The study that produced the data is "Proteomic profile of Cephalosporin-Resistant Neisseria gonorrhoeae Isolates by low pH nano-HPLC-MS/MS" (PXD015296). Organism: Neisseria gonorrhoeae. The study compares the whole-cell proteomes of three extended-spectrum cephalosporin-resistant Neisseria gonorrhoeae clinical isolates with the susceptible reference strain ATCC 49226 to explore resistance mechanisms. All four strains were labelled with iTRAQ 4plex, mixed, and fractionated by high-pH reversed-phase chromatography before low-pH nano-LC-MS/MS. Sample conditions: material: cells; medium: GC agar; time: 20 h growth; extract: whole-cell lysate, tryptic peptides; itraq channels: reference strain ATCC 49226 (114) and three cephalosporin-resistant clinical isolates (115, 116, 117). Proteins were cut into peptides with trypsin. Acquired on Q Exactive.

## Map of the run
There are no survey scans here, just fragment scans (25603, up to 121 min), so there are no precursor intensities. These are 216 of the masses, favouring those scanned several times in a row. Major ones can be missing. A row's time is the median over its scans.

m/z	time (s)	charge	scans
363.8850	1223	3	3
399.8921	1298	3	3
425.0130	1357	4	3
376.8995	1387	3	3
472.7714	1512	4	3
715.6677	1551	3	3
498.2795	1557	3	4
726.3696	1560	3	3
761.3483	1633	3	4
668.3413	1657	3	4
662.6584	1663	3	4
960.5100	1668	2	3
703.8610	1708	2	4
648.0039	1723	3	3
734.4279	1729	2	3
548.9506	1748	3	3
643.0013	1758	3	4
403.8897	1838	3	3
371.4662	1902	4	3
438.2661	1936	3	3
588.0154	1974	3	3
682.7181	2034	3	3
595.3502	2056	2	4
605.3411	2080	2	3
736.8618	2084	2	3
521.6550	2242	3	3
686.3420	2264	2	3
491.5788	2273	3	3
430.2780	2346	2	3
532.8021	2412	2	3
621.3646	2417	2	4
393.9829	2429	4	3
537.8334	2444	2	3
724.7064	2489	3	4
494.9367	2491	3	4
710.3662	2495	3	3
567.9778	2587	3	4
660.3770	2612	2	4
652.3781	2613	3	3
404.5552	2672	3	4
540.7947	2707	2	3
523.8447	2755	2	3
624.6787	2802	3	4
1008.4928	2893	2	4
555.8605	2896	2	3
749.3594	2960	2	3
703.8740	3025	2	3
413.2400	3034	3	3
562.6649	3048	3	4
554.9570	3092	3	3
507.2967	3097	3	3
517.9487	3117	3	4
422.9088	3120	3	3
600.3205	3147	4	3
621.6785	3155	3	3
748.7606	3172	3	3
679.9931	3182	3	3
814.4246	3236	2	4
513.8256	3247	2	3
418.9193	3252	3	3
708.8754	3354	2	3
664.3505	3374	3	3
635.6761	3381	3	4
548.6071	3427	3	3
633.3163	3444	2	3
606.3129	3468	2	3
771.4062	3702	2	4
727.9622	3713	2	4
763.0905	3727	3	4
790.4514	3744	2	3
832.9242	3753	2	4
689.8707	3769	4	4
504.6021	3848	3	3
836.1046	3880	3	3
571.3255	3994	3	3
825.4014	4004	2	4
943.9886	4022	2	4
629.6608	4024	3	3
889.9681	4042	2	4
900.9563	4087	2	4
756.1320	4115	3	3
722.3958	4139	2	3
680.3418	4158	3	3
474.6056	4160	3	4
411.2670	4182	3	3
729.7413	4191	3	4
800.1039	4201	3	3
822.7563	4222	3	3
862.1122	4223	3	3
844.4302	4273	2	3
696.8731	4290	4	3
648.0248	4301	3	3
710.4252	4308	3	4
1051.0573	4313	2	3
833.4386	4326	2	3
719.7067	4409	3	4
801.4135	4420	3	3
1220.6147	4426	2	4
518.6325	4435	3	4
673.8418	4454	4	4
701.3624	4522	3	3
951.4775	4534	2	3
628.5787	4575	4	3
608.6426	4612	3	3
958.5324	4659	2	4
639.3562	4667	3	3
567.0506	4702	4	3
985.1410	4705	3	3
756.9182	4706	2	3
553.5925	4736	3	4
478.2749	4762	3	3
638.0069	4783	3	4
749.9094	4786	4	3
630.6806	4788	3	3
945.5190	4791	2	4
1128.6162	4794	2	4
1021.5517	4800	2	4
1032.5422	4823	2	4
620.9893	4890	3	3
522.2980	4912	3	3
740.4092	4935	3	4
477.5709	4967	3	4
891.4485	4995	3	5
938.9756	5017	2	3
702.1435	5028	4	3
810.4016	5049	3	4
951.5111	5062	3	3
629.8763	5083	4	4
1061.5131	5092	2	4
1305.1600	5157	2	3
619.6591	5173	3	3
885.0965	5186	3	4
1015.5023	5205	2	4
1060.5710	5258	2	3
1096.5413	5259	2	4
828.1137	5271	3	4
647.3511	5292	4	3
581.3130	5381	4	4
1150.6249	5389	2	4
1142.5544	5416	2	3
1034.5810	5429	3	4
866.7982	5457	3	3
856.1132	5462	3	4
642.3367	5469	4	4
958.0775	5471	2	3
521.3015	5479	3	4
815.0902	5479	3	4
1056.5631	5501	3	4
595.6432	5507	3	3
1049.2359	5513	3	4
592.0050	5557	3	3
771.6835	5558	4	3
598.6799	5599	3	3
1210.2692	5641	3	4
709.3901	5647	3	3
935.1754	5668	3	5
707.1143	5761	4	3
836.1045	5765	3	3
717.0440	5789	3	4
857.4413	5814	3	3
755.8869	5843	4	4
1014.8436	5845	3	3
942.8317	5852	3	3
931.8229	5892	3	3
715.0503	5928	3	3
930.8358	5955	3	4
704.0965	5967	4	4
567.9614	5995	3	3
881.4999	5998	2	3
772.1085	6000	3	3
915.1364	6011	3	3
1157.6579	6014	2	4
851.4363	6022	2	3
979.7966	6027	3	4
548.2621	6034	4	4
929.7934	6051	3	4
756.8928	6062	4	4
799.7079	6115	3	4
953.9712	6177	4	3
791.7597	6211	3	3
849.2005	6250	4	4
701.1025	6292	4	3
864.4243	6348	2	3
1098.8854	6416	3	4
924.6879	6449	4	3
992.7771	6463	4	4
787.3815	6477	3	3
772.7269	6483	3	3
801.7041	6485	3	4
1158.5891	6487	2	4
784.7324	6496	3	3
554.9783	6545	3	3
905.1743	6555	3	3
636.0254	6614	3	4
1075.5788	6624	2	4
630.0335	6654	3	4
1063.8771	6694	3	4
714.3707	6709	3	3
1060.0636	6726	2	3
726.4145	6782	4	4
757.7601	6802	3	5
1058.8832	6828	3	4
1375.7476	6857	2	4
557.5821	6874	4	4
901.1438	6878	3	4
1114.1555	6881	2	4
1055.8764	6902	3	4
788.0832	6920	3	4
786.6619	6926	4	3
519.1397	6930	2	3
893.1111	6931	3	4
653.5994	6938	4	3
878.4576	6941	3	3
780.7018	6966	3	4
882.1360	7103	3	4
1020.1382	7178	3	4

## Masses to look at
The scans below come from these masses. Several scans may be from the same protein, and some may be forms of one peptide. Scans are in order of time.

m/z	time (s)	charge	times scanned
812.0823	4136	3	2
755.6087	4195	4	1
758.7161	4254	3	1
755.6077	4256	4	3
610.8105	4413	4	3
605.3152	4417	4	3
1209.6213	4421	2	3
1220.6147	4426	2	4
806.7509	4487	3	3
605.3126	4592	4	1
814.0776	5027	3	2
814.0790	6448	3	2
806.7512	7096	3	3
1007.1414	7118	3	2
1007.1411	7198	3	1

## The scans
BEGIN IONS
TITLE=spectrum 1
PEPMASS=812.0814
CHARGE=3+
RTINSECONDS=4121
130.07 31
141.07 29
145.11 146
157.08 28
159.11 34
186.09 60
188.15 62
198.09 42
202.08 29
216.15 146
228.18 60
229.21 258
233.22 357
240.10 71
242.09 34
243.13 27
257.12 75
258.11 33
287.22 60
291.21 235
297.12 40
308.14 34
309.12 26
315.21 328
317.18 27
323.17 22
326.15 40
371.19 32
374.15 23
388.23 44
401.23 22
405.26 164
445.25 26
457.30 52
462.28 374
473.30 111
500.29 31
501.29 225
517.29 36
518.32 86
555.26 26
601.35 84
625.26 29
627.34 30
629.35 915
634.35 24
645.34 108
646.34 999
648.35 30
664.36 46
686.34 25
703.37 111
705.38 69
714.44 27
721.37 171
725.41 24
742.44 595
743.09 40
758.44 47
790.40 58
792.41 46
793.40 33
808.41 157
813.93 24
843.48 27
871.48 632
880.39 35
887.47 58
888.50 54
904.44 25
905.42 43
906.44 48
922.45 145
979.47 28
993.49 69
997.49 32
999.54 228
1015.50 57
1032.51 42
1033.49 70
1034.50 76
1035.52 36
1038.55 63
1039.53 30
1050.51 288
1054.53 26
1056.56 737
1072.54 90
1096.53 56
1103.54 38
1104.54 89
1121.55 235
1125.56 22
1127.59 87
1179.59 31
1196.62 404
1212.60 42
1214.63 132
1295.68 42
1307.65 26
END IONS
Candidates:
- [+144.1021]-AVWQLEQGASVAGANSGW[+15.9949]GNK[+144.1021] [favoured, 75%]
From: Porin IB (V5U6S7), if the peptide is right
Fragment matches:
| m/z | ion |
|---|---|
| 145.11 | cleaved tag |
| 186.09 | internal QG |
| 188.15 | a1 |
| 202.08 | internal NS |
| 216.15 | b1 |
| 240.10 | internal EQ-18 |
| 243.13 | internal LE |
| 257.12 | internal QGA |
| 258.11 | internal EQ |
| 287.22 | a2 |
| 291.21 | y1 |
| 315.21 | b2 |
| 371.19 | internal QLE |
| 374.15 | internal W[+15.9949]GN |
| 388.23 | y2-17 |
| 405.26 | y2 |
| 445.25 | y3-17 |
| 462.28 | y3 |
| 473.30 | a3 |
| 501.29 | b3 |
| 601.35 | a4 |
| 629.35 | b4 |
| 646.34 | y4-18 |
| 664.36 | y4 |
| 714.44 | a5 |
| 721.37 | y5 |
| 725.41 | b5-17 |
| 742.44 | b5 |
| 790.40 | y6-18 |
| 808.41 | y6 |
| 871.48 | b6 |
| 904.44 | y7-18 |
| 905.42 | y7-17 |
| 922.45 | y7 |
| 993.49 | y8 |
| 999.54 | b7 |
| 1032.51 | y9-18 |
| 1033.49 | y9-17 |
| 1034.50 | y9-17 isotope |
| 1038.55 | b8-18 |
| 1039.53 | b8-17 |
| 1050.51 | y9 |
| 1056.56 | b8 |
| 1103.54 | y10-18 |
| 1121.55 | y10 |
| 1127.59 | b9 |
| 1196.62 | b10-18 |
| 1214.63 | b10 |
| 1295.68 | b11-18 |
| 1307.65 | y12 |

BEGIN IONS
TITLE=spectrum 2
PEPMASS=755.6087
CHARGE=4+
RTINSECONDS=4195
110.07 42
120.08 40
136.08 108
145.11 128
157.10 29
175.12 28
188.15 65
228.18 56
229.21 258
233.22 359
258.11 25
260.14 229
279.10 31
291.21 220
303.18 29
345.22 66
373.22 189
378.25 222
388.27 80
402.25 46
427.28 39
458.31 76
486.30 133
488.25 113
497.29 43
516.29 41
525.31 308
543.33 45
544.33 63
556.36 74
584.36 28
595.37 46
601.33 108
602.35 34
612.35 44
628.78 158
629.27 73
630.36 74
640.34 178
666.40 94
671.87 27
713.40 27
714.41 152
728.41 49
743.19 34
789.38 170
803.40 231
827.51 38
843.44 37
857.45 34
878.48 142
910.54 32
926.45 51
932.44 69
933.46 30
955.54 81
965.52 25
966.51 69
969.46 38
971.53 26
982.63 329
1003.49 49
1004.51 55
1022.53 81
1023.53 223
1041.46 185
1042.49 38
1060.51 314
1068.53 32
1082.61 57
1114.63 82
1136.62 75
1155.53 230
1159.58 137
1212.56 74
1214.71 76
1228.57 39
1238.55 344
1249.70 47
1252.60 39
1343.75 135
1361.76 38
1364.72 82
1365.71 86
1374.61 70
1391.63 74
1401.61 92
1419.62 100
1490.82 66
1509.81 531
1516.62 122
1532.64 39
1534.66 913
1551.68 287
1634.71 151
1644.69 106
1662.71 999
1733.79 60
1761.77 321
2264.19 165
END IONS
Candidates:
- [+144.1021]-GTVNSADHDNTYDQVVVGAEYDFSK[+144.1021] [secure, 98%]
From: Porin IB (V5U6S7)
Fragment matches:
| m/z | ion |
|---|---|
| 110.07 | H immonium |
| 120.08 | F immonium |
| 136.08 | Y immonium |
| 145.11 | cleaved tag |
| 157.10 | internal VG |
| 258.11 | internal GAE |
| 279.10 | internal YD |
| 291.21 | y1 |
| 303.18 | b2 |
| 378.25 | y2 |
| 402.25 | b3 |
| 516.29 | b4 |
| 525.31 | y3 |
| 628.78 | b11(2+) |
| 640.34 | y4 |
| 789.38 | b7 |
| 803.40 | y5 |
| 926.45 | b8 |
| 932.44 | y6 |
| 1003.49 | y7 |
| 1041.46 | b9 |
| 1042.49 | y8-18 |
| 1060.51 | y8 |
| 1155.53 | b10 |
| 1159.58 | y9 |
| 1238.55 | b11-18 |
| 1391.63 | a12 |
| 1401.61 | b12-18 |
| 1419.62 | b12 |
| 1516.62 | b13-18 |
| 1534.66 | b13 |
| 1634.71 | a14 |
| 1644.69 | b14-18 |
| 1662.71 | b14 |
| 1733.79 | a15 |
| 1761.77 | b15 |

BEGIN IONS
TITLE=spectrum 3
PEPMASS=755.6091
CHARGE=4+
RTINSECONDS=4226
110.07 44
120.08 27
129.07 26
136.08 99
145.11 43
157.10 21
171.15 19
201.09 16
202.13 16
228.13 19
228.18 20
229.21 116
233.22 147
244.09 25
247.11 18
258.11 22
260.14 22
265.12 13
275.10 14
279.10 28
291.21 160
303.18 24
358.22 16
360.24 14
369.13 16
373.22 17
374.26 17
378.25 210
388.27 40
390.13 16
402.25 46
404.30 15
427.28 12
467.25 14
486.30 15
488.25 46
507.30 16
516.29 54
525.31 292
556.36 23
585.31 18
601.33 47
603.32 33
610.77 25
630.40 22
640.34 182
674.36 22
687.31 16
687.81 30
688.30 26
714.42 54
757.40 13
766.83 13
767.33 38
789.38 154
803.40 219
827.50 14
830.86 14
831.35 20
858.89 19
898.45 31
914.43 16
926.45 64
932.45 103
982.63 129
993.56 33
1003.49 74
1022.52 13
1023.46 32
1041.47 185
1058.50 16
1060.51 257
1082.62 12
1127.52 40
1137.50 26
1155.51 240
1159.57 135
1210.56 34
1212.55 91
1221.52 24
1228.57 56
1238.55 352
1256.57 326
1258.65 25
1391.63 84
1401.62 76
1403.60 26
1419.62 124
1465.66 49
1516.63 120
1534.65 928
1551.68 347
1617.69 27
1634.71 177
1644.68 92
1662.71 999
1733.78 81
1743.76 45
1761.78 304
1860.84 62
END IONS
The same precursor as scan 2. Shared peaks include scan 2's y2, y3, y4, y5, y6, y7, y8 and y9.
Candidates:
- [+144.1021]-GTVNSADHDNTYDQVVVGAEYDFSK[+144.1021] [secure, 99%]
From: Porin IB (V5U6S7)
Fragment matches:
| m/z | ion |
|---|---|
| 110.07 | H immonium |
| 120.08 | F immonium |
| 129.07 | internal GA |
| 136.08 | Y immonium |
| 145.11 | cleaved tag |
| 157.10 | internal VG |
| 201.09 | internal AE |
| 202.13 | b1 |
| 228.13 | internal QV |
| 244.09 | internal DQ |
| 247.11 | internal TY-18 |
| 258.11 | internal GAE |
| 265.12 | internal TY |
| 279.10 | internal YD |
| 291.21 | y1 |
| 303.18 | b2 |
| 360.24 | y2-18 |
| 374.26 | a3 |
| 378.25 | y2 |
| 402.25 | b3 |
| 507.30 | y3-18 |
| 516.29 | b4 |
| 525.31 | y3 |
| 585.31 | b5-18 |
| 603.32 | b5 |
| 640.34 | y4 |
| 674.36 | b6 |
| 789.38 | b7 |
| 803.40 | y5 |
| 898.45 | a8 |
| 914.43 | y6-18 |
| 926.45 | b8 |
| 932.45 | y6 |
| 1003.49 | y7 |
| 1023.46 | b9-18 |
| 1041.47 | b9 |
| 1060.51 | y8 |
| 1127.52 | a10 |
| 1137.50 | b10-18 |
| 1155.51 | b10 |
| 1159.57 | y9 |
| 1228.57 | a11 |
| 1238.55 | b11-18 |
| 1256.57 | b11 |
| 1258.65 | y10 |
| 1391.63 | a12 |
| 1401.62 | b12-18 |
| 1419.62 | b12 |
| 1516.63 | b13-18 |
| 1534.65 | b13 |
| 1634.71 | a14 |
| 1644.68 | b14-18 |
| 1662.71 | b14 |
| 1733.78 | a15 |
| 1743.76 | b15-18 |
| 1761.78 | b15 |
| 1860.84 | b16 |

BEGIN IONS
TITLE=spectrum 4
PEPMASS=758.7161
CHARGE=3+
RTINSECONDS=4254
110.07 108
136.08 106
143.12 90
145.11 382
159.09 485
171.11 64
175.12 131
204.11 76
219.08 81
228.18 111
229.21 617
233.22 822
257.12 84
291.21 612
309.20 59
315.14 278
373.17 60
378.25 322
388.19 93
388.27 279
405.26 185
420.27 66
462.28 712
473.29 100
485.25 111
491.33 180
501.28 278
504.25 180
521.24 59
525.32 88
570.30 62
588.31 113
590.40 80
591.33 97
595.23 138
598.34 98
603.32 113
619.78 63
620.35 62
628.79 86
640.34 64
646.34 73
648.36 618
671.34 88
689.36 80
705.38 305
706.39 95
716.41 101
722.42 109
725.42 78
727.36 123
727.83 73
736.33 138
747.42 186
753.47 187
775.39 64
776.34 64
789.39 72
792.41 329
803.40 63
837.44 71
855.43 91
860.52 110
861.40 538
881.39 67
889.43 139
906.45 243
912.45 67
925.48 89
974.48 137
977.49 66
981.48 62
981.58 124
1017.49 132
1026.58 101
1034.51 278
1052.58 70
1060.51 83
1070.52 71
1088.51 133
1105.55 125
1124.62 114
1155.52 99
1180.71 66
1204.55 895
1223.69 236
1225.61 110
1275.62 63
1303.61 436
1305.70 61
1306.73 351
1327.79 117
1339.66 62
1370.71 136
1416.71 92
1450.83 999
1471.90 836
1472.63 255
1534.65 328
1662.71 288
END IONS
Candidates:
- AVWQLEQGASVAGANSGWGNK[+144.1021] [secure, 99%]
From: Porin IB (V5U6S7)
Fragment matches:
| m/z | ion |
|---|---|
| 143.12 | a2 |
| 145.11 | cleaved tag |
| 159.09 | W immonium |
| 171.11 | b2 |
| 257.12 | internal QGA |
| 291.21 | y1 |
| 388.19 | y6-17(2+) |
| 405.26 | y2 |
| 462.28 | y3 |
| 485.25 | b4 |
| 598.34 | b5 |
| 646.34 | y12(2+) |
| 648.36 | y4 |
| 705.38 | y5 |
| 775.39 | y6-17 |
| 792.41 | y6 |
| 855.43 | b7 |
| 889.43 | y7-17 |
| 906.45 | y7 |
| 912.45 | b8 |
| 977.49 | y8 |
| 1017.49 | y9-17 |
| 1034.51 | y9 |
| 1070.52 | b10 |
| 1088.51 | y10-17 |
| 1105.55 | y10 |

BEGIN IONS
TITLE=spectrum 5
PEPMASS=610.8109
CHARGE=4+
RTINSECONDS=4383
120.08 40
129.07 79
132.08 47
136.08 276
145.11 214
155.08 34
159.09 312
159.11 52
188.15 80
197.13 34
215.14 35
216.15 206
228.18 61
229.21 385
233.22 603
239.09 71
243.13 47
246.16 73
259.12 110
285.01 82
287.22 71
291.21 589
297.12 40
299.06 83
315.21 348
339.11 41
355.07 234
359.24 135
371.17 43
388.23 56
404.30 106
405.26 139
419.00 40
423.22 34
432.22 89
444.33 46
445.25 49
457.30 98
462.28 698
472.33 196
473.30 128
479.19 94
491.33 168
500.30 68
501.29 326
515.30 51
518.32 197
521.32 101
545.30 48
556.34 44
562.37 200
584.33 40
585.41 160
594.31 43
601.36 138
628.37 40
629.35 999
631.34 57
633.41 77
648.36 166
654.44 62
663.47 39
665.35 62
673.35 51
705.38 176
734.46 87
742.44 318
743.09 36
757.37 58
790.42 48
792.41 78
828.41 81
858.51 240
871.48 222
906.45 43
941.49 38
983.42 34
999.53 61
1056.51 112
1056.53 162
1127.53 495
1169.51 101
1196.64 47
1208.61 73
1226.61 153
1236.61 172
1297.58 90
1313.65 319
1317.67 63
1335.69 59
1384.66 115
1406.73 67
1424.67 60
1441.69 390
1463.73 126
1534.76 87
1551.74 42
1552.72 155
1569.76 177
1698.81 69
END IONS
Candidates: unknown

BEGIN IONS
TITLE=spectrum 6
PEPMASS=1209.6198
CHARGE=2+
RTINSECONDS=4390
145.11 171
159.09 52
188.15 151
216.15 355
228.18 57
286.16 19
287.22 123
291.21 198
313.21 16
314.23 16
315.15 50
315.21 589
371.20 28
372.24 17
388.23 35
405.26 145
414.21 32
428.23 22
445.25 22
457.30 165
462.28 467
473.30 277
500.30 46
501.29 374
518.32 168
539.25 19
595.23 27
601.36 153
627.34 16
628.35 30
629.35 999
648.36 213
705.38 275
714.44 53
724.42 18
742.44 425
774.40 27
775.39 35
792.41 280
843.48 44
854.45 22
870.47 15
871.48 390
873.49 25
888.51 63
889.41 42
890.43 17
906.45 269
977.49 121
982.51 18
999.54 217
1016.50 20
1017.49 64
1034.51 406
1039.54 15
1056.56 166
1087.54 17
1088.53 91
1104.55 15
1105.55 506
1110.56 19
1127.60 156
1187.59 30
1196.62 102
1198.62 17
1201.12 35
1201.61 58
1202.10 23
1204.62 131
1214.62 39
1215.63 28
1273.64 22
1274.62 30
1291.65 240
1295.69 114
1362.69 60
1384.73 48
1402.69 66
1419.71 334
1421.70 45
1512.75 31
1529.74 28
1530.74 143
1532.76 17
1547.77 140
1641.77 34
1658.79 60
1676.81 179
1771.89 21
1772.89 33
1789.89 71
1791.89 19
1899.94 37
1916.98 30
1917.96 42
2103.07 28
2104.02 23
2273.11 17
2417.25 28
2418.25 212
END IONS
Relative to scan 4, this peptide measures about 144.10 Da heavier. The peaks in common include scan 4's y3, y4, y5, y6, y7, y8, y9 and y10. Moved by the same mass: scan 4's b2 to 315.21, b4 to 629.35, b5 to 742.44, b7 to 999.54, b8 to 1056.56.
Candidates:
- [+144.1021]-AVWQLEQGASVAGANSGWGNK[+144.1021] [secure, 99%]
From: Porin IB (V5U6S7)
Fragment matches:
| m/z | ion |
|---|---|
| 145.11 | cleaved tag |
| 159.09 | W immonium |
| 188.15 | a1 |
| 216.15 | b1 |
| 286.16 | internal VW |
| 287.22 | a2 |
| 291.21 | y1 |
| 315.21 | b2 |
| 388.23 | y2-17 |
| 405.26 | y2 |
| 414.21 | internal VWQ |
| 428.23 | internal WQL |
| 445.25 | y3-17 |
| 462.28 | y3 |
| 473.30 | a3 |
| 501.29 | b3 |
| 601.36 | a4 |
| 629.35 | b4 |
| 648.36 | y4 |
| 705.38 | y5 |
| 714.44 | a5 |
| 724.42 | b5-18 |
| 742.44 | b5 |
| 775.39 | y6-17 |
| 792.41 | y6 |
| 843.48 | a6 |
| 854.45 | b6-17 |
| 871.48 | b6 |
| 906.45 | y7 |
| 977.49 | y8 |
| 982.51 | b7-17 |
| 999.54 | b7 |
| 1016.50 | y9-18 |
| 1017.49 | y9-17 |
| 1034.51 | y9 |
| 1039.54 | b8-17 |
| 1056.56 | b8 |
| 1087.54 | y10-18 |
| 1088.53 | y10-17 |
| 1105.55 | y10 |
| 1110.56 | b9-17 |
| 1127.60 | b9 |
| 1187.59 | y11-17 |
| 1196.62 | b10-18 |
| 1204.62 | y11 |
| 1273.64 | y12-18 |
| 1274.62 | y12-17 |
| 1291.65 | y12 |
| 1295.69 | b11-18 |
| 1362.69 | y13 |
| 1384.73 | b12 |
| 1402.69 | y14-17 |
| 1419.71 | y14 |
| 1530.74 | y15-17 |
| 1547.77 | y15 |
| 1658.79 | y16-18 |
| 1676.81 | y16 |
| 1771.89 | y17-18 |
| 1772.89 | y17-18 isotope |
| 1789.89 | y17 |
| 1899.94 | y18-18 |
| 1917.96 | y18 |
| 2104.02 | y19 |
| 2418.25 | parent |

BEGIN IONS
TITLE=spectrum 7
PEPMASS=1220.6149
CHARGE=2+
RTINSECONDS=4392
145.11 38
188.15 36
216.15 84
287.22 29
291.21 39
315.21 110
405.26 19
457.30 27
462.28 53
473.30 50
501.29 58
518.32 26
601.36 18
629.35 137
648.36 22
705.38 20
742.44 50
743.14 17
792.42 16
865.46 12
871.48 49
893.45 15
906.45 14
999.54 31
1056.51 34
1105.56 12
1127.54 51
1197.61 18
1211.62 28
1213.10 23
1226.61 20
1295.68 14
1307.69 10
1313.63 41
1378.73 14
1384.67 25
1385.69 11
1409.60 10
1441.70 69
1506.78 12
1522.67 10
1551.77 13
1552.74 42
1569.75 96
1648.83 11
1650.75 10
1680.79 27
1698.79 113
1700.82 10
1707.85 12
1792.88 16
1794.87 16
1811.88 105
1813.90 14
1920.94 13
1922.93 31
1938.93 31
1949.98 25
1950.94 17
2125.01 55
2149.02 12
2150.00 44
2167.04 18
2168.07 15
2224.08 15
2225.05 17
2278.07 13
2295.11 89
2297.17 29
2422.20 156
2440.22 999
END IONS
Candidates: unidentified

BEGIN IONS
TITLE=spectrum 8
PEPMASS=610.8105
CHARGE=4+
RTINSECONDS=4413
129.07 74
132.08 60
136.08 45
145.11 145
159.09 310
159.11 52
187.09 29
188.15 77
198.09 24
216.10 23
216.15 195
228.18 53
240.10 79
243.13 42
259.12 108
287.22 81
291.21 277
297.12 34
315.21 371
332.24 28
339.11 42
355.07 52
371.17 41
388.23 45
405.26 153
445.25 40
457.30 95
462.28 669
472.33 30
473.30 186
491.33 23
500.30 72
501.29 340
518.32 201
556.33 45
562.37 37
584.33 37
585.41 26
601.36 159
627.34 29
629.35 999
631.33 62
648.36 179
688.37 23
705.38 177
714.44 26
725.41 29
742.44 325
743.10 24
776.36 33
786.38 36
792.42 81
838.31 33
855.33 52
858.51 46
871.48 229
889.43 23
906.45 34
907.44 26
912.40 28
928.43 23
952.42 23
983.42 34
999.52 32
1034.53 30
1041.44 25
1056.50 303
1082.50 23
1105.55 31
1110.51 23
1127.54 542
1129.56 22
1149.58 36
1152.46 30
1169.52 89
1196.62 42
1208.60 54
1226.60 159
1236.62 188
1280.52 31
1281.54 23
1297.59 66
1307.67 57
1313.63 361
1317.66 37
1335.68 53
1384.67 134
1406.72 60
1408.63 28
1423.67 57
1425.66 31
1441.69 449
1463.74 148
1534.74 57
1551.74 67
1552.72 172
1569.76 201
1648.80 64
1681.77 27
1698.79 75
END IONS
Candidates: not identified

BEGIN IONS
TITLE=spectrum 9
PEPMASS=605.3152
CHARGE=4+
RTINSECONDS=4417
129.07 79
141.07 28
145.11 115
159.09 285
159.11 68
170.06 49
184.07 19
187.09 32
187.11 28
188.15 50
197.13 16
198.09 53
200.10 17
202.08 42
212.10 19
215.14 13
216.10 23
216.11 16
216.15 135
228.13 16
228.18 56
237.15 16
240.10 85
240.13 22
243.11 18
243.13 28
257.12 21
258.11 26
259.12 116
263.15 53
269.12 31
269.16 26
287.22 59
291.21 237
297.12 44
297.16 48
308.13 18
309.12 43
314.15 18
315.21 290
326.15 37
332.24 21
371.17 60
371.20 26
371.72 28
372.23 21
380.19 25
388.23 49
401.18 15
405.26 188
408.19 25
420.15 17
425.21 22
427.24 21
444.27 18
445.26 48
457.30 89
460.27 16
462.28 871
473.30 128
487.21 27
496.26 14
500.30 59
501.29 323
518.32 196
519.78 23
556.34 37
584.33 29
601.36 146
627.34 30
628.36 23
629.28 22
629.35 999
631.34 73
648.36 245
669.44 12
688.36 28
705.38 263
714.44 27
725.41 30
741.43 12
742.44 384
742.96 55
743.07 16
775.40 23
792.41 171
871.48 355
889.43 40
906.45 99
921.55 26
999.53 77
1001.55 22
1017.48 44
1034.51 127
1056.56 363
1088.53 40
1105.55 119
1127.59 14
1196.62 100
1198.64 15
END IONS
Same neutral mass as scan 6, in a different charge state and at about the same time. The peaks in common include scan 6's y2, y3, y4, y5, y6, y7, y9 and y10.
Candidates:
- [+144.1021]-AVWQLEQGASVAGANSGWGNK[+144.1021] [secure, 99%]
From: Porin IB (V5U6S7)
Fragment matches:
| m/z | ion |
|---|---|
| 129.07 | internal GA |
| 145.11 | cleaved tag |
| 159.09 | W immonium |
| 159.11 | internal SV-28 |
| 184.07 | internal NS-18 |
| 187.11 | internal SV |
| 188.15 | a1 |
| 198.09 | internal GAS-18 |
| 200.10 | internal AGA |
| 202.08 | internal NS |
| 215.14 | internal LE-28 |
| 216.10 | internal GAS |
| 216.15 | b1 |
| 228.13 | internal VAG |
| 240.10 | internal EQ-18 |
| 243.11 | internal GAN |
| 243.13 | internal LE |
| 257.12 | internal QGA |
| 258.11 | internal EQ |
| 287.22 | a2 |
| 291.21 | y1 |
| 314.15 | internal AGAN |
| 315.21 | b2 |
| 388.23 | y2-17 |
| 405.26 | y2 |
| 444.27 | y3-18 |
| 445.26 | y3-17 |
| 462.28 | y3 |
| 473.30 | a3 |
| 501.29 | b3 |
| 601.36 | a4 |
| 629.35 | b4 |
| 631.34 | y4-17 |
| 648.36 | y4 |
| 688.36 | y5-17 |
| 705.38 | y5 |
| 714.44 | a5 |
| 725.41 | b5-17 |
| 742.44 | b5 |
| 792.41 | y6 |
| 871.48 | b6 |
| 889.43 | y7-17 |
| 906.45 | y7 |
| 999.53 | b7 |
| 1017.48 | y9-17 |
| 1034.51 | y9 |
| 1056.56 | b8 |
| 1088.53 | y10-17 |
| 1105.55 | y10 |
| 1127.59 | b9 |
| 1196.62 | b10-18 |

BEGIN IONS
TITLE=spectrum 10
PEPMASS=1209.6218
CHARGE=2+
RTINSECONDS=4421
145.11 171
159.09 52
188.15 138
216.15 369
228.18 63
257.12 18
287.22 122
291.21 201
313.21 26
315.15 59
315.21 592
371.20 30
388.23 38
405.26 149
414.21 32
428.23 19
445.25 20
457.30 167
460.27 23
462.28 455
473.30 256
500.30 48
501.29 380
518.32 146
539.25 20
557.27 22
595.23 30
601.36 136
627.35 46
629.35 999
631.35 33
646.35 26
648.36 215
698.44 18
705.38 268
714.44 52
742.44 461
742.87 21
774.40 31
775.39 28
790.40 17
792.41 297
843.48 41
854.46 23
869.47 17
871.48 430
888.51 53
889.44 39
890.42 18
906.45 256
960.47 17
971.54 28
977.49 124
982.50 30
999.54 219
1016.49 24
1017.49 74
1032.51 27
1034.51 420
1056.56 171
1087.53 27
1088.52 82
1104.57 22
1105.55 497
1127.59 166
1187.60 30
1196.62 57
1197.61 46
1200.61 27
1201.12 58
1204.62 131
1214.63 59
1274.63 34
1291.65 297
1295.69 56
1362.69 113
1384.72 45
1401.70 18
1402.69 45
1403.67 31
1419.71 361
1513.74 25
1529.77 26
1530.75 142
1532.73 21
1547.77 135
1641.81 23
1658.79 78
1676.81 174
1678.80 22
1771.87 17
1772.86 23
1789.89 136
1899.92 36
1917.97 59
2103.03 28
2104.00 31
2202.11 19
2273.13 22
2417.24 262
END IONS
Same neutral mass as scan 9, in a different charge state and at about the same time. Recurring here: that scan's y2, y3, y4, y5, y6, y7, y9 and y10.
Candidates:
- [+144.1021]-AVWQLEQGASVAGANSGWGNK[+144.1021] [secure, 99%]
From: Porin IB (V5U6S7)
Fragment matches:
| m/z | ion |
|---|---|
| 145.11 | cleaved tag |
| 159.09 | W immonium |
| 188.15 | a1 |
| 216.15 | b1 |
| 257.12 | internal QGA |
| 287.22 | a2 |
| 291.21 | y1 |
| 315.21 | b2 |
| 388.23 | y2-17 |
| 405.26 | y2 |
| 414.21 | internal VWQ |
| 428.23 | internal WQL |
| 445.25 | y3-17 |
| 462.28 | y3 |
| 473.30 | a3 |
| 501.29 | b3 |
| 557.27 | internal WQLE |
| 601.36 | a4 |
| 629.35 | b4 |
| 648.36 | y4 |
| 705.38 | y5 |
| 714.44 | a5 |
| 742.44 | b5 |
| 775.39 | y6-17 |
| 792.41 | y6 |
| 843.48 | a6 |
| 854.46 | b6-17 |
| 871.48 | b6 |
| 906.45 | y7 |
| 960.47 | y8-17 |
| 971.54 | a7 |
| 977.49 | y8 |
| 982.50 | b7-17 |
| 999.54 | b7 |
| 1016.49 | y9-18 |
| 1017.49 | y9-17 |
| 1034.51 | y9 |
| 1056.56 | b8 |
| 1087.53 | y10-18 |
| 1088.52 | y10-17 |
| 1105.55 | y10 |
| 1127.59 | b9 |
| 1187.60 | y11-17 |
| 1196.62 | b10-18 |
| 1197.61 | b10-17 |
| 1200.61 | parent-18(2+) |
| 1201.12 | parent-17(2+) |
| 1204.62 | y11 |
| 1214.63 | b10 |
| 1274.63 | y12-17 |
| 1291.65 | y12 |
| 1295.69 | b11-18 |
| 1362.69 | y13 |
| 1384.72 | b12 |
| 1401.70 | y14-18 |
| 1402.69 | y14-17 |
| 1419.71 | y14 |
| 1529.77 | y15-18 |
| 1530.75 | y15-17 |
| 1547.77 | y15 |
| 1658.79 | y16-18 |
| 1676.81 | y16 |
| 1771.87 | y17-18 |
| 1772.86 | y17-17 |
| 1789.89 | y17 |

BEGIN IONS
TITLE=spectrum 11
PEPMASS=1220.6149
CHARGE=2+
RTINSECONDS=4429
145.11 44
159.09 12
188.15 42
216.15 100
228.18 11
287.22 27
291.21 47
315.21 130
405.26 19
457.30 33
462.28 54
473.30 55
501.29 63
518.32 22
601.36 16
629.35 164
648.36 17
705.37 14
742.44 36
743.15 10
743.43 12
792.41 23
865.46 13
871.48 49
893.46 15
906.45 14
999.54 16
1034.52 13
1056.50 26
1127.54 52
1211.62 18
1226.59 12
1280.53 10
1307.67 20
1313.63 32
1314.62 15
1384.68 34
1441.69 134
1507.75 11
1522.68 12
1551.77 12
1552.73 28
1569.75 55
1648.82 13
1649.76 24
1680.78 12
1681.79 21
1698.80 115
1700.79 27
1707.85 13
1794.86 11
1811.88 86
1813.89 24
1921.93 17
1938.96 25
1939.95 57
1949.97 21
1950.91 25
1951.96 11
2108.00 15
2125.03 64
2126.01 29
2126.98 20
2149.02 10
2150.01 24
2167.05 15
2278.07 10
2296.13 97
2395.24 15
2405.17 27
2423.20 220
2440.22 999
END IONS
Candidates: no confident match

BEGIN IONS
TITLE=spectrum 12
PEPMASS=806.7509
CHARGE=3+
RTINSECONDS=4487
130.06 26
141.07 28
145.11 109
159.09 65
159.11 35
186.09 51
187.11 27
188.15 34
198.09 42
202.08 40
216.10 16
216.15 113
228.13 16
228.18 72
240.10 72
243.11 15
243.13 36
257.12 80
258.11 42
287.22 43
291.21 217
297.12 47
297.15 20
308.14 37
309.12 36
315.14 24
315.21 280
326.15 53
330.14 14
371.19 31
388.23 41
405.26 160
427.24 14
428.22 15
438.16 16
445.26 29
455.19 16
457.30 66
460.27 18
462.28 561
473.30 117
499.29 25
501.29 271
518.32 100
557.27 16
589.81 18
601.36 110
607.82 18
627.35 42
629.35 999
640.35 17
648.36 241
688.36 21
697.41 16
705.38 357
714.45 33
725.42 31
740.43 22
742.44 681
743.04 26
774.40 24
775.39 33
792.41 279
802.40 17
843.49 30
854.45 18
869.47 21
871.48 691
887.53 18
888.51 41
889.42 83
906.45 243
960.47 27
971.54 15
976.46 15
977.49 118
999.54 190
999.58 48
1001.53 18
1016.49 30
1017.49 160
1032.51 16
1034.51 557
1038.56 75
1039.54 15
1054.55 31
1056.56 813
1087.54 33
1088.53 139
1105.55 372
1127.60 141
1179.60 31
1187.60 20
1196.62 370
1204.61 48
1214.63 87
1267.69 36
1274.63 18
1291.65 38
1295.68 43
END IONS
Same neutral mass as scan 9, in a different charge state. Shared peaks include that scan's y2, y3, y4, y5, y6, y7, y9 and y10.
Candidates:
- [+144.1021]-AVWQLEQGASVAGANSGWGNK[+144.1021] [secure, 99%]
From: Porin IB (V5U6S7)
Fragment matches:
| m/z | ion |
|---|---|
| 145.11 | cleaved tag |
| 159.09 | W immonium |
| 159.11 | internal SV-28 |
| 186.09 | internal QG |
| 187.11 | internal SV |
| 188.15 | a1 |
| 198.09 | internal GAS-18 |
| 202.08 | internal NS |
| 216.10 | internal GAS |
| 216.15 | b1 |
| 228.13 | internal VAG |
| 240.10 | internal EQ-18 |
| 243.11 | internal GAN |
| 243.13 | internal LE |
| 257.12 | internal QGA |
| 258.11 | internal EQ |
| 287.22 | a2 |
| 291.21 | y1 |
| 315.21 | b2 |
| 330.14 | internal GANS |
| 371.19 | internal QLE |
| 388.23 | y2-17 |
| 405.26 | y2 |
| 462.28 | y3 |
| 473.30 | a3 |
| 501.29 | b3 |
| 557.27 | internal WQLE |
| 601.36 | a4 |
| 629.35 | b4 |
| 648.36 | y4 |
| 705.38 | y5 |
| 714.45 | a5 |
| 742.44 | b5 |
| 775.39 | y6-17 |
| 792.41 | y6 |
| 843.49 | a6 |
| 854.45 | b6-17 |
| 871.48 | b6 |
| 889.42 | y7-17 |
| 906.45 | y7 |
| 960.47 | y8-17 |
| 971.54 | a7 |
| 977.49 | y8 |
| 999.54 | b7 |
| 1017.49 | y9-17 |
| 1034.51 | y9 |
| 1038.56 | b8-18 |
| 1039.54 | b8-17 |
| 1056.56 | b8 |
| 1087.54 | y10-18 |
| 1088.53 | y10-17 |
| 1105.55 | y10 |
| 1127.60 | b9 |
| 1187.60 | y11-17 |
| 1196.62 | b10-18 |
| 1204.61 | y11 |
| 1214.63 | b10 |
| 1274.63 | y12-17 |
| 1291.65 | y12 |
| 1295.68 | b11-18 |

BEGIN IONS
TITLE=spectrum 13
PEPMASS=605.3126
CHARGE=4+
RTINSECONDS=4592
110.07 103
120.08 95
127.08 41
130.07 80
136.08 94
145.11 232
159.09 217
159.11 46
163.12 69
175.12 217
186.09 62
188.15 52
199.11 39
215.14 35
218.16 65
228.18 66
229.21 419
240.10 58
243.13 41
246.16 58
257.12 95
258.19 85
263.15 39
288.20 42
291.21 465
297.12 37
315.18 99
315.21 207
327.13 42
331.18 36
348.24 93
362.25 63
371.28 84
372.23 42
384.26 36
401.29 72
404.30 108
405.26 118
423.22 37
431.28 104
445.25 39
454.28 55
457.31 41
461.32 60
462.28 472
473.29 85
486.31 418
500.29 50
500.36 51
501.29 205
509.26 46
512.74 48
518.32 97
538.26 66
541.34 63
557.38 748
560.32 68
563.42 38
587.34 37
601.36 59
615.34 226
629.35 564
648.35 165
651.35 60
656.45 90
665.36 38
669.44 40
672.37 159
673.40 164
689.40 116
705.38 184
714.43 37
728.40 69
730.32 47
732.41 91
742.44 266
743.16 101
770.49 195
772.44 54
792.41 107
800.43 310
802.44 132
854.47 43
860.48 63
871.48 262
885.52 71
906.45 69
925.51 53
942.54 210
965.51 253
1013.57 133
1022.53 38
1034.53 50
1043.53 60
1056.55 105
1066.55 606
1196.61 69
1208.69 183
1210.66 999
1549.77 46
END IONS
Same neutral mass as scan 6, at another charge, but 3 min later. Recurring here: that scan's b8, y1, y2, y3, y4, y5, y6 and y7.
Candidates:
- [+144.1021]-AVWQLEQGASVAGANSGWGNK[+144.1021] [secure, 99%]
From: Porin IB (V5U6S7)
Fragment matches:
| m/z | ion |
|---|---|
| 145.11 | cleaved tag |
| 159.09 | W immonium |
| 188.15 | a1 |
| 257.12 | internal QGA |
| 291.21 | y1 |
| 315.21 | b2 |
| 405.26 | y2 |
| 445.25 | y3-17 |
| 462.28 | y3 |
| 473.29 | a3 |
| 501.29 | b3 |
| 601.36 | a4 |
| 629.35 | b4 |
| 648.35 | y4 |
| 705.38 | y5 |
| 742.44 | b5 |
| 792.41 | y6 |
| 871.48 | b6 |
| 906.45 | y7 |
| 1056.55 | b8 |
| 1196.61 | b10-18 |
Probably co-isolated: [+144.1021]-LLDEGQAGDNVGVLLR (3+, m/z 605.00): y1 175.12, y2 288.20, b2 371.28, y3 401.29, b3 486.31, y5 557.38, y6 656.45, b5 672.37, y7 770.49, b6 800.43, y8 885.52, y9 942.54, y10 1013.57

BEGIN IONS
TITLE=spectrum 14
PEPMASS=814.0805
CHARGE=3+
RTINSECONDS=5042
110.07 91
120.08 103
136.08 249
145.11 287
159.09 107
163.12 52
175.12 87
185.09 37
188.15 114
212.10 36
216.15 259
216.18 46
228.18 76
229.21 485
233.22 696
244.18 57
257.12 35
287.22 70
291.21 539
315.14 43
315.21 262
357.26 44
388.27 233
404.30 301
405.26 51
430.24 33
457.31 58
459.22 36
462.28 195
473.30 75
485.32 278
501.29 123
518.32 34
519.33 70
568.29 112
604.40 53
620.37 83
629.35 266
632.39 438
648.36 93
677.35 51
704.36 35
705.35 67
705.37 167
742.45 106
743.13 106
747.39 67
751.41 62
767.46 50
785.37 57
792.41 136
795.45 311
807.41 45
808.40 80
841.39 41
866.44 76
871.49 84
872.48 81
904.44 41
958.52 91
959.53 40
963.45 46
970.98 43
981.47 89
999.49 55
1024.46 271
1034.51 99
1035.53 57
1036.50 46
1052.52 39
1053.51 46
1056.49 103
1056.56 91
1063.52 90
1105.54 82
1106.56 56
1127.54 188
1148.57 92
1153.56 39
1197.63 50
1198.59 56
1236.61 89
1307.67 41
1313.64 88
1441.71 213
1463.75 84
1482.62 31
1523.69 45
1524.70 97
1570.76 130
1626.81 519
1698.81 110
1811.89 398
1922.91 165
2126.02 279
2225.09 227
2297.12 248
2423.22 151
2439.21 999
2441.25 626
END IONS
Candidates: unidentified

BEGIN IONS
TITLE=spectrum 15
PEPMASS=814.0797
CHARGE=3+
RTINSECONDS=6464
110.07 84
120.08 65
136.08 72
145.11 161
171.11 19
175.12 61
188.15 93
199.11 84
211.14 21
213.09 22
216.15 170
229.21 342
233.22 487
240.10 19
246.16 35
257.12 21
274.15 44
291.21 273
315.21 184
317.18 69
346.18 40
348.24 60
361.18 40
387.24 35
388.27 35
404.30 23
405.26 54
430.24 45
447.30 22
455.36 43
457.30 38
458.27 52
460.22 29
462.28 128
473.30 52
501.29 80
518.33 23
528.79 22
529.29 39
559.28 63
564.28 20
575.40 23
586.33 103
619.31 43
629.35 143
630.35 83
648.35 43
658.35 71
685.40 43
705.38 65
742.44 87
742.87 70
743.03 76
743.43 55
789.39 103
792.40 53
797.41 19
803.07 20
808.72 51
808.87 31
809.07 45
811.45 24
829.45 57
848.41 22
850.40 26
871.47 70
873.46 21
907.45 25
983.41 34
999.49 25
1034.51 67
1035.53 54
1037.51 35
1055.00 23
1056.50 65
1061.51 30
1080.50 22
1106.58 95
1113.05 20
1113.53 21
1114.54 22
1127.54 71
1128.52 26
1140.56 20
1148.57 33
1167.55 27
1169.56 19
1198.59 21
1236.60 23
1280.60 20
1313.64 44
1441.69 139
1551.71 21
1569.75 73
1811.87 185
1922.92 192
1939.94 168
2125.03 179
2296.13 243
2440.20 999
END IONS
Candidates: unassigned

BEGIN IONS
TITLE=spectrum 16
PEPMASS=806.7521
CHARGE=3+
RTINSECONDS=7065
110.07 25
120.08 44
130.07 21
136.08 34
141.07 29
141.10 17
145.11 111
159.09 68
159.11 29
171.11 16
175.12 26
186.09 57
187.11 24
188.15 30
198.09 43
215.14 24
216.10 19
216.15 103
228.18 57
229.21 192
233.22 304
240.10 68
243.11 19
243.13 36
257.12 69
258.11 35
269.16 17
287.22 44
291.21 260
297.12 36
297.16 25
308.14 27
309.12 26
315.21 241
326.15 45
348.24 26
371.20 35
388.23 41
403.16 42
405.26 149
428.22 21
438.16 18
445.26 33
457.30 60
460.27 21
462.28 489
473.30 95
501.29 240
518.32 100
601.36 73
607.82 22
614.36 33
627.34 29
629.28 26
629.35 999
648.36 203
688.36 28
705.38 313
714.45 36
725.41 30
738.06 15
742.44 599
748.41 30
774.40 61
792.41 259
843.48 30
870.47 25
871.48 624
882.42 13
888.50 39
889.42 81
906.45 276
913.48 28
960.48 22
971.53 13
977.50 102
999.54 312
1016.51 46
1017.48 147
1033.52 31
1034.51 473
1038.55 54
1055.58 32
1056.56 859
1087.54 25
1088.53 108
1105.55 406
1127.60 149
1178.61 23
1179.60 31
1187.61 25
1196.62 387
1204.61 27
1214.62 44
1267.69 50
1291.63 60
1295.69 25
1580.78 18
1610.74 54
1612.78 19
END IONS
The same neutral mass as scan 9, in a different charge state, but 44 min later. Shared peaks include that scan's y2, y3, y4, y5, y6, y7, y9 and y10.
Candidates:
- [+144.1021]-AVWQLEQGASVAGANSGWGNK[+144.1021] [secure, 99%]
From: Porin IB (V5U6S7)
Fragment matches:
| m/z | ion |
|---|---|
| 145.11 | cleaved tag |
| 159.09 | W immonium |
| 159.11 | internal SV-28 |
| 171.11 | internal VA |
| 186.09 | internal QG |
| 187.11 | internal SV |
| 188.15 | a1 |
| 198.09 | internal GAS-18 |
| 215.14 | internal LE-28 |
| 216.10 | internal GAS |
| 216.15 | b1 |
| 240.10 | internal EQ-18 |
| 243.11 | internal GAN |
| 243.13 | internal LE |
| 257.12 | internal QGA |
| 258.11 | internal EQ |
| 287.22 | a2 |
| 291.21 | y1 |
| 315.21 | b2 |
| 388.23 | y2-17 |
| 405.26 | y2 |
| 445.26 | y3-17 |
| 462.28 | y3 |
| 473.30 | a3 |
| 501.29 | b3 |
| 601.36 | a4 |
| 629.35 | b4 |
| 648.36 | y4 |
| 688.36 | y5-17 |
| 705.38 | y5 |
| 725.41 | b5-17 |
| 742.44 | b5 |
| 792.41 | y6 |
| 843.48 | a6 |
| 871.48 | b6 |
| 889.42 | y7-17 |
| 906.45 | y7 |
| 977.50 | y8 |
| 999.54 | b7 |
| 1016.51 | y9-18 |
| 1017.48 | y9-17 |
| 1034.51 | y9 |
| 1038.55 | b8-18 |
| 1056.56 | b8 |
| 1087.54 | y10-18 |
| 1088.53 | y10-17 |
| 1105.55 | y10 |
| 1127.60 | b9 |
| 1196.62 | b10-18 |
| 1204.61 | y11 |
| 1214.62 | b10 |
| 1295.69 | b11-18 |

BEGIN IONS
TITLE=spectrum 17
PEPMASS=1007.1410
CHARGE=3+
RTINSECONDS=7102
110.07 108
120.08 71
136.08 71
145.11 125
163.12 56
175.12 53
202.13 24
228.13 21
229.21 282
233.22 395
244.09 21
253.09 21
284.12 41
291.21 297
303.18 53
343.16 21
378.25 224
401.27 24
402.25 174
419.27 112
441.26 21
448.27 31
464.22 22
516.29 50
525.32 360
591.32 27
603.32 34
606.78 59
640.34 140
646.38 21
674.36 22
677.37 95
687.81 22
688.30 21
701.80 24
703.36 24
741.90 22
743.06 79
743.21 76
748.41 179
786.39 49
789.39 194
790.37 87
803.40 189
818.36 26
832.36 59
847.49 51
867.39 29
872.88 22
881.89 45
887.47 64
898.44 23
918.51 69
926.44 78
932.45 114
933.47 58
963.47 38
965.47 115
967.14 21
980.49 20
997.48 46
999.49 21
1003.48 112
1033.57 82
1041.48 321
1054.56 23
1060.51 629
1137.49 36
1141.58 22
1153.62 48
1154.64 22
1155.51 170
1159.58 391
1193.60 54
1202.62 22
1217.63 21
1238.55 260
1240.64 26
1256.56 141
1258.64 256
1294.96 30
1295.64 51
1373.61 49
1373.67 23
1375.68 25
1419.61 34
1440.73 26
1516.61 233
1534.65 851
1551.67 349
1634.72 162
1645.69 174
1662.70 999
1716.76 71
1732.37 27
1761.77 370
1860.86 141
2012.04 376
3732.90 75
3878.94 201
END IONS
Same neutral mass as scan 2, in a different charge state, but 48 min later. Recurring here: that scan's y2, y3, y4, y5, y6, y7, y8 and y9.
Candidates:
- [+144.1021]-GTVNSADHDNTYDQVVVGAEYDFSK[+144.1021] [secure, 99%]
From: Porin IB (V5U6S7)
Fragment matches:
| m/z | ion |
|---|---|
| 110.07 | H immonium |
| 120.08 | F immonium |
| 136.08 | Y immonium |
| 145.11 | cleaved tag |
| 202.13 | b1 |
| 228.13 | internal QV |
| 244.09 | internal DQ |
| 253.09 | internal DH |
| 291.21 | y1 |
| 303.18 | b2 |
| 343.16 | internal DQV |
| 378.25 | y2 |
| 402.25 | b3 |
| 516.29 | b4 |
| 525.32 | y3 |
| 603.32 | b5 |
| 640.34 | y4 |
| 674.36 | b6 |
| 701.80 | b12-17(2+) |
| 786.39 | y5-17 |
| 789.39 | b7 |
| 803.40 | y5 |
| 872.88 | b15-17(2+) |
| 926.44 | b8 |
| 932.45 | y6 |
| 1003.48 | y7 |
| 1041.48 | b9 |
| 1060.51 | y8 |
| 1137.49 | b10-18 |
| 1141.58 | y9-18 |
| 1155.51 | b10 |
| 1159.58 | y9 |
| 1238.55 | b11-18 |
| 1240.64 | y10-18 |
| 1256.56 | b11 |
| 1258.64 | y10 |
| 1419.61 | b12 |
| 1534.65 | b13 |
| 1634.72 | a14 |
| 1645.69 | b14-17 |
| 1662.70 | b14 |
| 1761.77 | b15 |
| 1860.86 | b16 |

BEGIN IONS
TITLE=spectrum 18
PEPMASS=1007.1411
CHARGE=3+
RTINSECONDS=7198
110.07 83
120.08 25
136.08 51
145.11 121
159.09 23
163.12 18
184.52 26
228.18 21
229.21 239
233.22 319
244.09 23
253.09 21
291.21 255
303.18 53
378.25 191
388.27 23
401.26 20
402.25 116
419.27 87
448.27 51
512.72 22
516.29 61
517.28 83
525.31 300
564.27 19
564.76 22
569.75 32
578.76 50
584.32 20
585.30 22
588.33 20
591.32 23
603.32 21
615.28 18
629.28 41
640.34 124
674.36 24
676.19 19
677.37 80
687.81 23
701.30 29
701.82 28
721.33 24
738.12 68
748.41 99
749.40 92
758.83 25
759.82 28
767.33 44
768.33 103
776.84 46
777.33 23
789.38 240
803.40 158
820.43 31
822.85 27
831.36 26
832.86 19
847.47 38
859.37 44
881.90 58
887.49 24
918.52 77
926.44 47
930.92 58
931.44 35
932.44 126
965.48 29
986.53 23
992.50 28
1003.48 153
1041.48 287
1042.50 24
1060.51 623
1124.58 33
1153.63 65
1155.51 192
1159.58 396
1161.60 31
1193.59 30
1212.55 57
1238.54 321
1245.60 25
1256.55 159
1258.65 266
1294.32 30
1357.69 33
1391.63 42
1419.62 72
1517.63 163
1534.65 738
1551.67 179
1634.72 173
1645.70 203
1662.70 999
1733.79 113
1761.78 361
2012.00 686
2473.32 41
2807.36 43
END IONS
The same precursor as scan 17, but 2 min later. The peaks in common include that scan's y3, y4, y5, y6, y7, y8, y9 and y10.
Candidates:
- [+144.1021]-GTVNSADHDNTYDQVVVGAEYDFSK[+144.1021] [secure, 99%]
From: Porin IB (V5U6S7)
Fragment matches:
| m/z | ion |
|---|---|
| 110.07 | H immonium |
| 120.08 | F immonium |
| 136.08 | Y immonium |
| 145.11 | cleaved tag |
| 244.09 | internal DQ |
| 253.09 | internal DH |
| 291.21 | y1 |
| 303.18 | b2 |
| 378.25 | y2 |
| 402.25 | b3 |
| 512.72 | b9-17(2+) |
| 516.29 | b4 |
| 525.31 | y3 |
| 569.75 | b10-17(2+) |
| 585.30 | b5-18 |
| 603.32 | b5 |
| 640.34 | y4 |
| 674.36 | b6 |
| 701.30 | b12-18(2+) |
| 758.83 | b13-18(2+) |
| 789.38 | b7 |
| 803.40 | y5 |
| 822.85 | b14-18(2+) |
| 926.44 | b8 |
| 930.92 | b16(2+) |
| 932.44 | y6 |
| 1003.48 | y7 |
| 1041.48 | b9 |
| 1042.50 | y8-18 |
| 1060.51 | y8 |
| 1155.51 | b10 |
| 1159.58 | y9 |
| 1238.54 | b11-18 |
| 1256.55 | b11 |
| 1258.65 | y10 |
| 1357.69 | y11 |
| 1391.63 | a12 |
| 1419.62 | b12 |
| 1517.63 | b13-17 |
| 1534.65 | b13 |
| 1634.72 | a14 |
| 1645.70 | b14-17 |
| 1662.70 | b14 |
| 1733.79 | a15 |
| 1761.78 | b15 |

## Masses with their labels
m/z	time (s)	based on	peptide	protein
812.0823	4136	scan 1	[+144.1021]-AVWQLEQGASVAGANSGW[+15.9949]GNK[+144.1021] (uncertain)	Porin IB (V5U6S7), if the peptide is right
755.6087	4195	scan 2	[+144.1021]-GTVNSADHDNTYDQVVVGAEYDFSK[+144.1021]	Porin IB (V5U6S7)
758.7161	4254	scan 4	AVWQLEQGASVAGANSGWGNK[+144.1021]	Porin IB (V5U6S7)
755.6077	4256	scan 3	[+144.1021]-GTVNSADHDNTYDQVVVGAEYDFSK[+144.1021]	Porin IB (V5U6S7)
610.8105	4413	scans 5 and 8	not assigned	-
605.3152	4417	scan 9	[+144.1021]-AVWQLEQGASVAGANSGWGNK[+144.1021]	Porin IB (V5U6S7)
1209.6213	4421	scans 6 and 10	[+144.1021]-AVWQLEQGASVAGANSGWGNK[+144.1021]	Porin IB (V5U6S7)
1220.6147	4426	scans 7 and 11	not assigned	-
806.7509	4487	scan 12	[+144.1021]-AVWQLEQGASVAGANSGWGNK[+144.1021]	Porin IB (V5U6S7)
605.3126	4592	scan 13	[+144.1021]-AVWQLEQGASVAGANSGWGNK[+144.1021]	Porin IB (V5U6S7)
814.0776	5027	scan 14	not assigned	-
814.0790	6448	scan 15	not assigned	-
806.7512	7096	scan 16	[+144.1021]-AVWQLEQGASVAGANSGWGNK[+144.1021]	Porin IB (V5U6S7)
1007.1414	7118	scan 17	[+144.1021]-GTVNSADHDNTYDQVVVGAEYDFSK[+144.1021]	Porin IB (V5U6S7)
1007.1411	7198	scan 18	[+144.1021]-GTVNSADHDNTYDQVVVGAEYDFSK[+144.1021]	Porin IB (V5U6S7)

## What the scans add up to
- Scans 2, 3, 4, 6, 9, 10, 12, 13, 16, 17 and 18: 2 peptides of Porin IB (V5U6S7). These scans cover residues 74-94 and 290-314 of its 347 residues. Scan 1 may belong here too.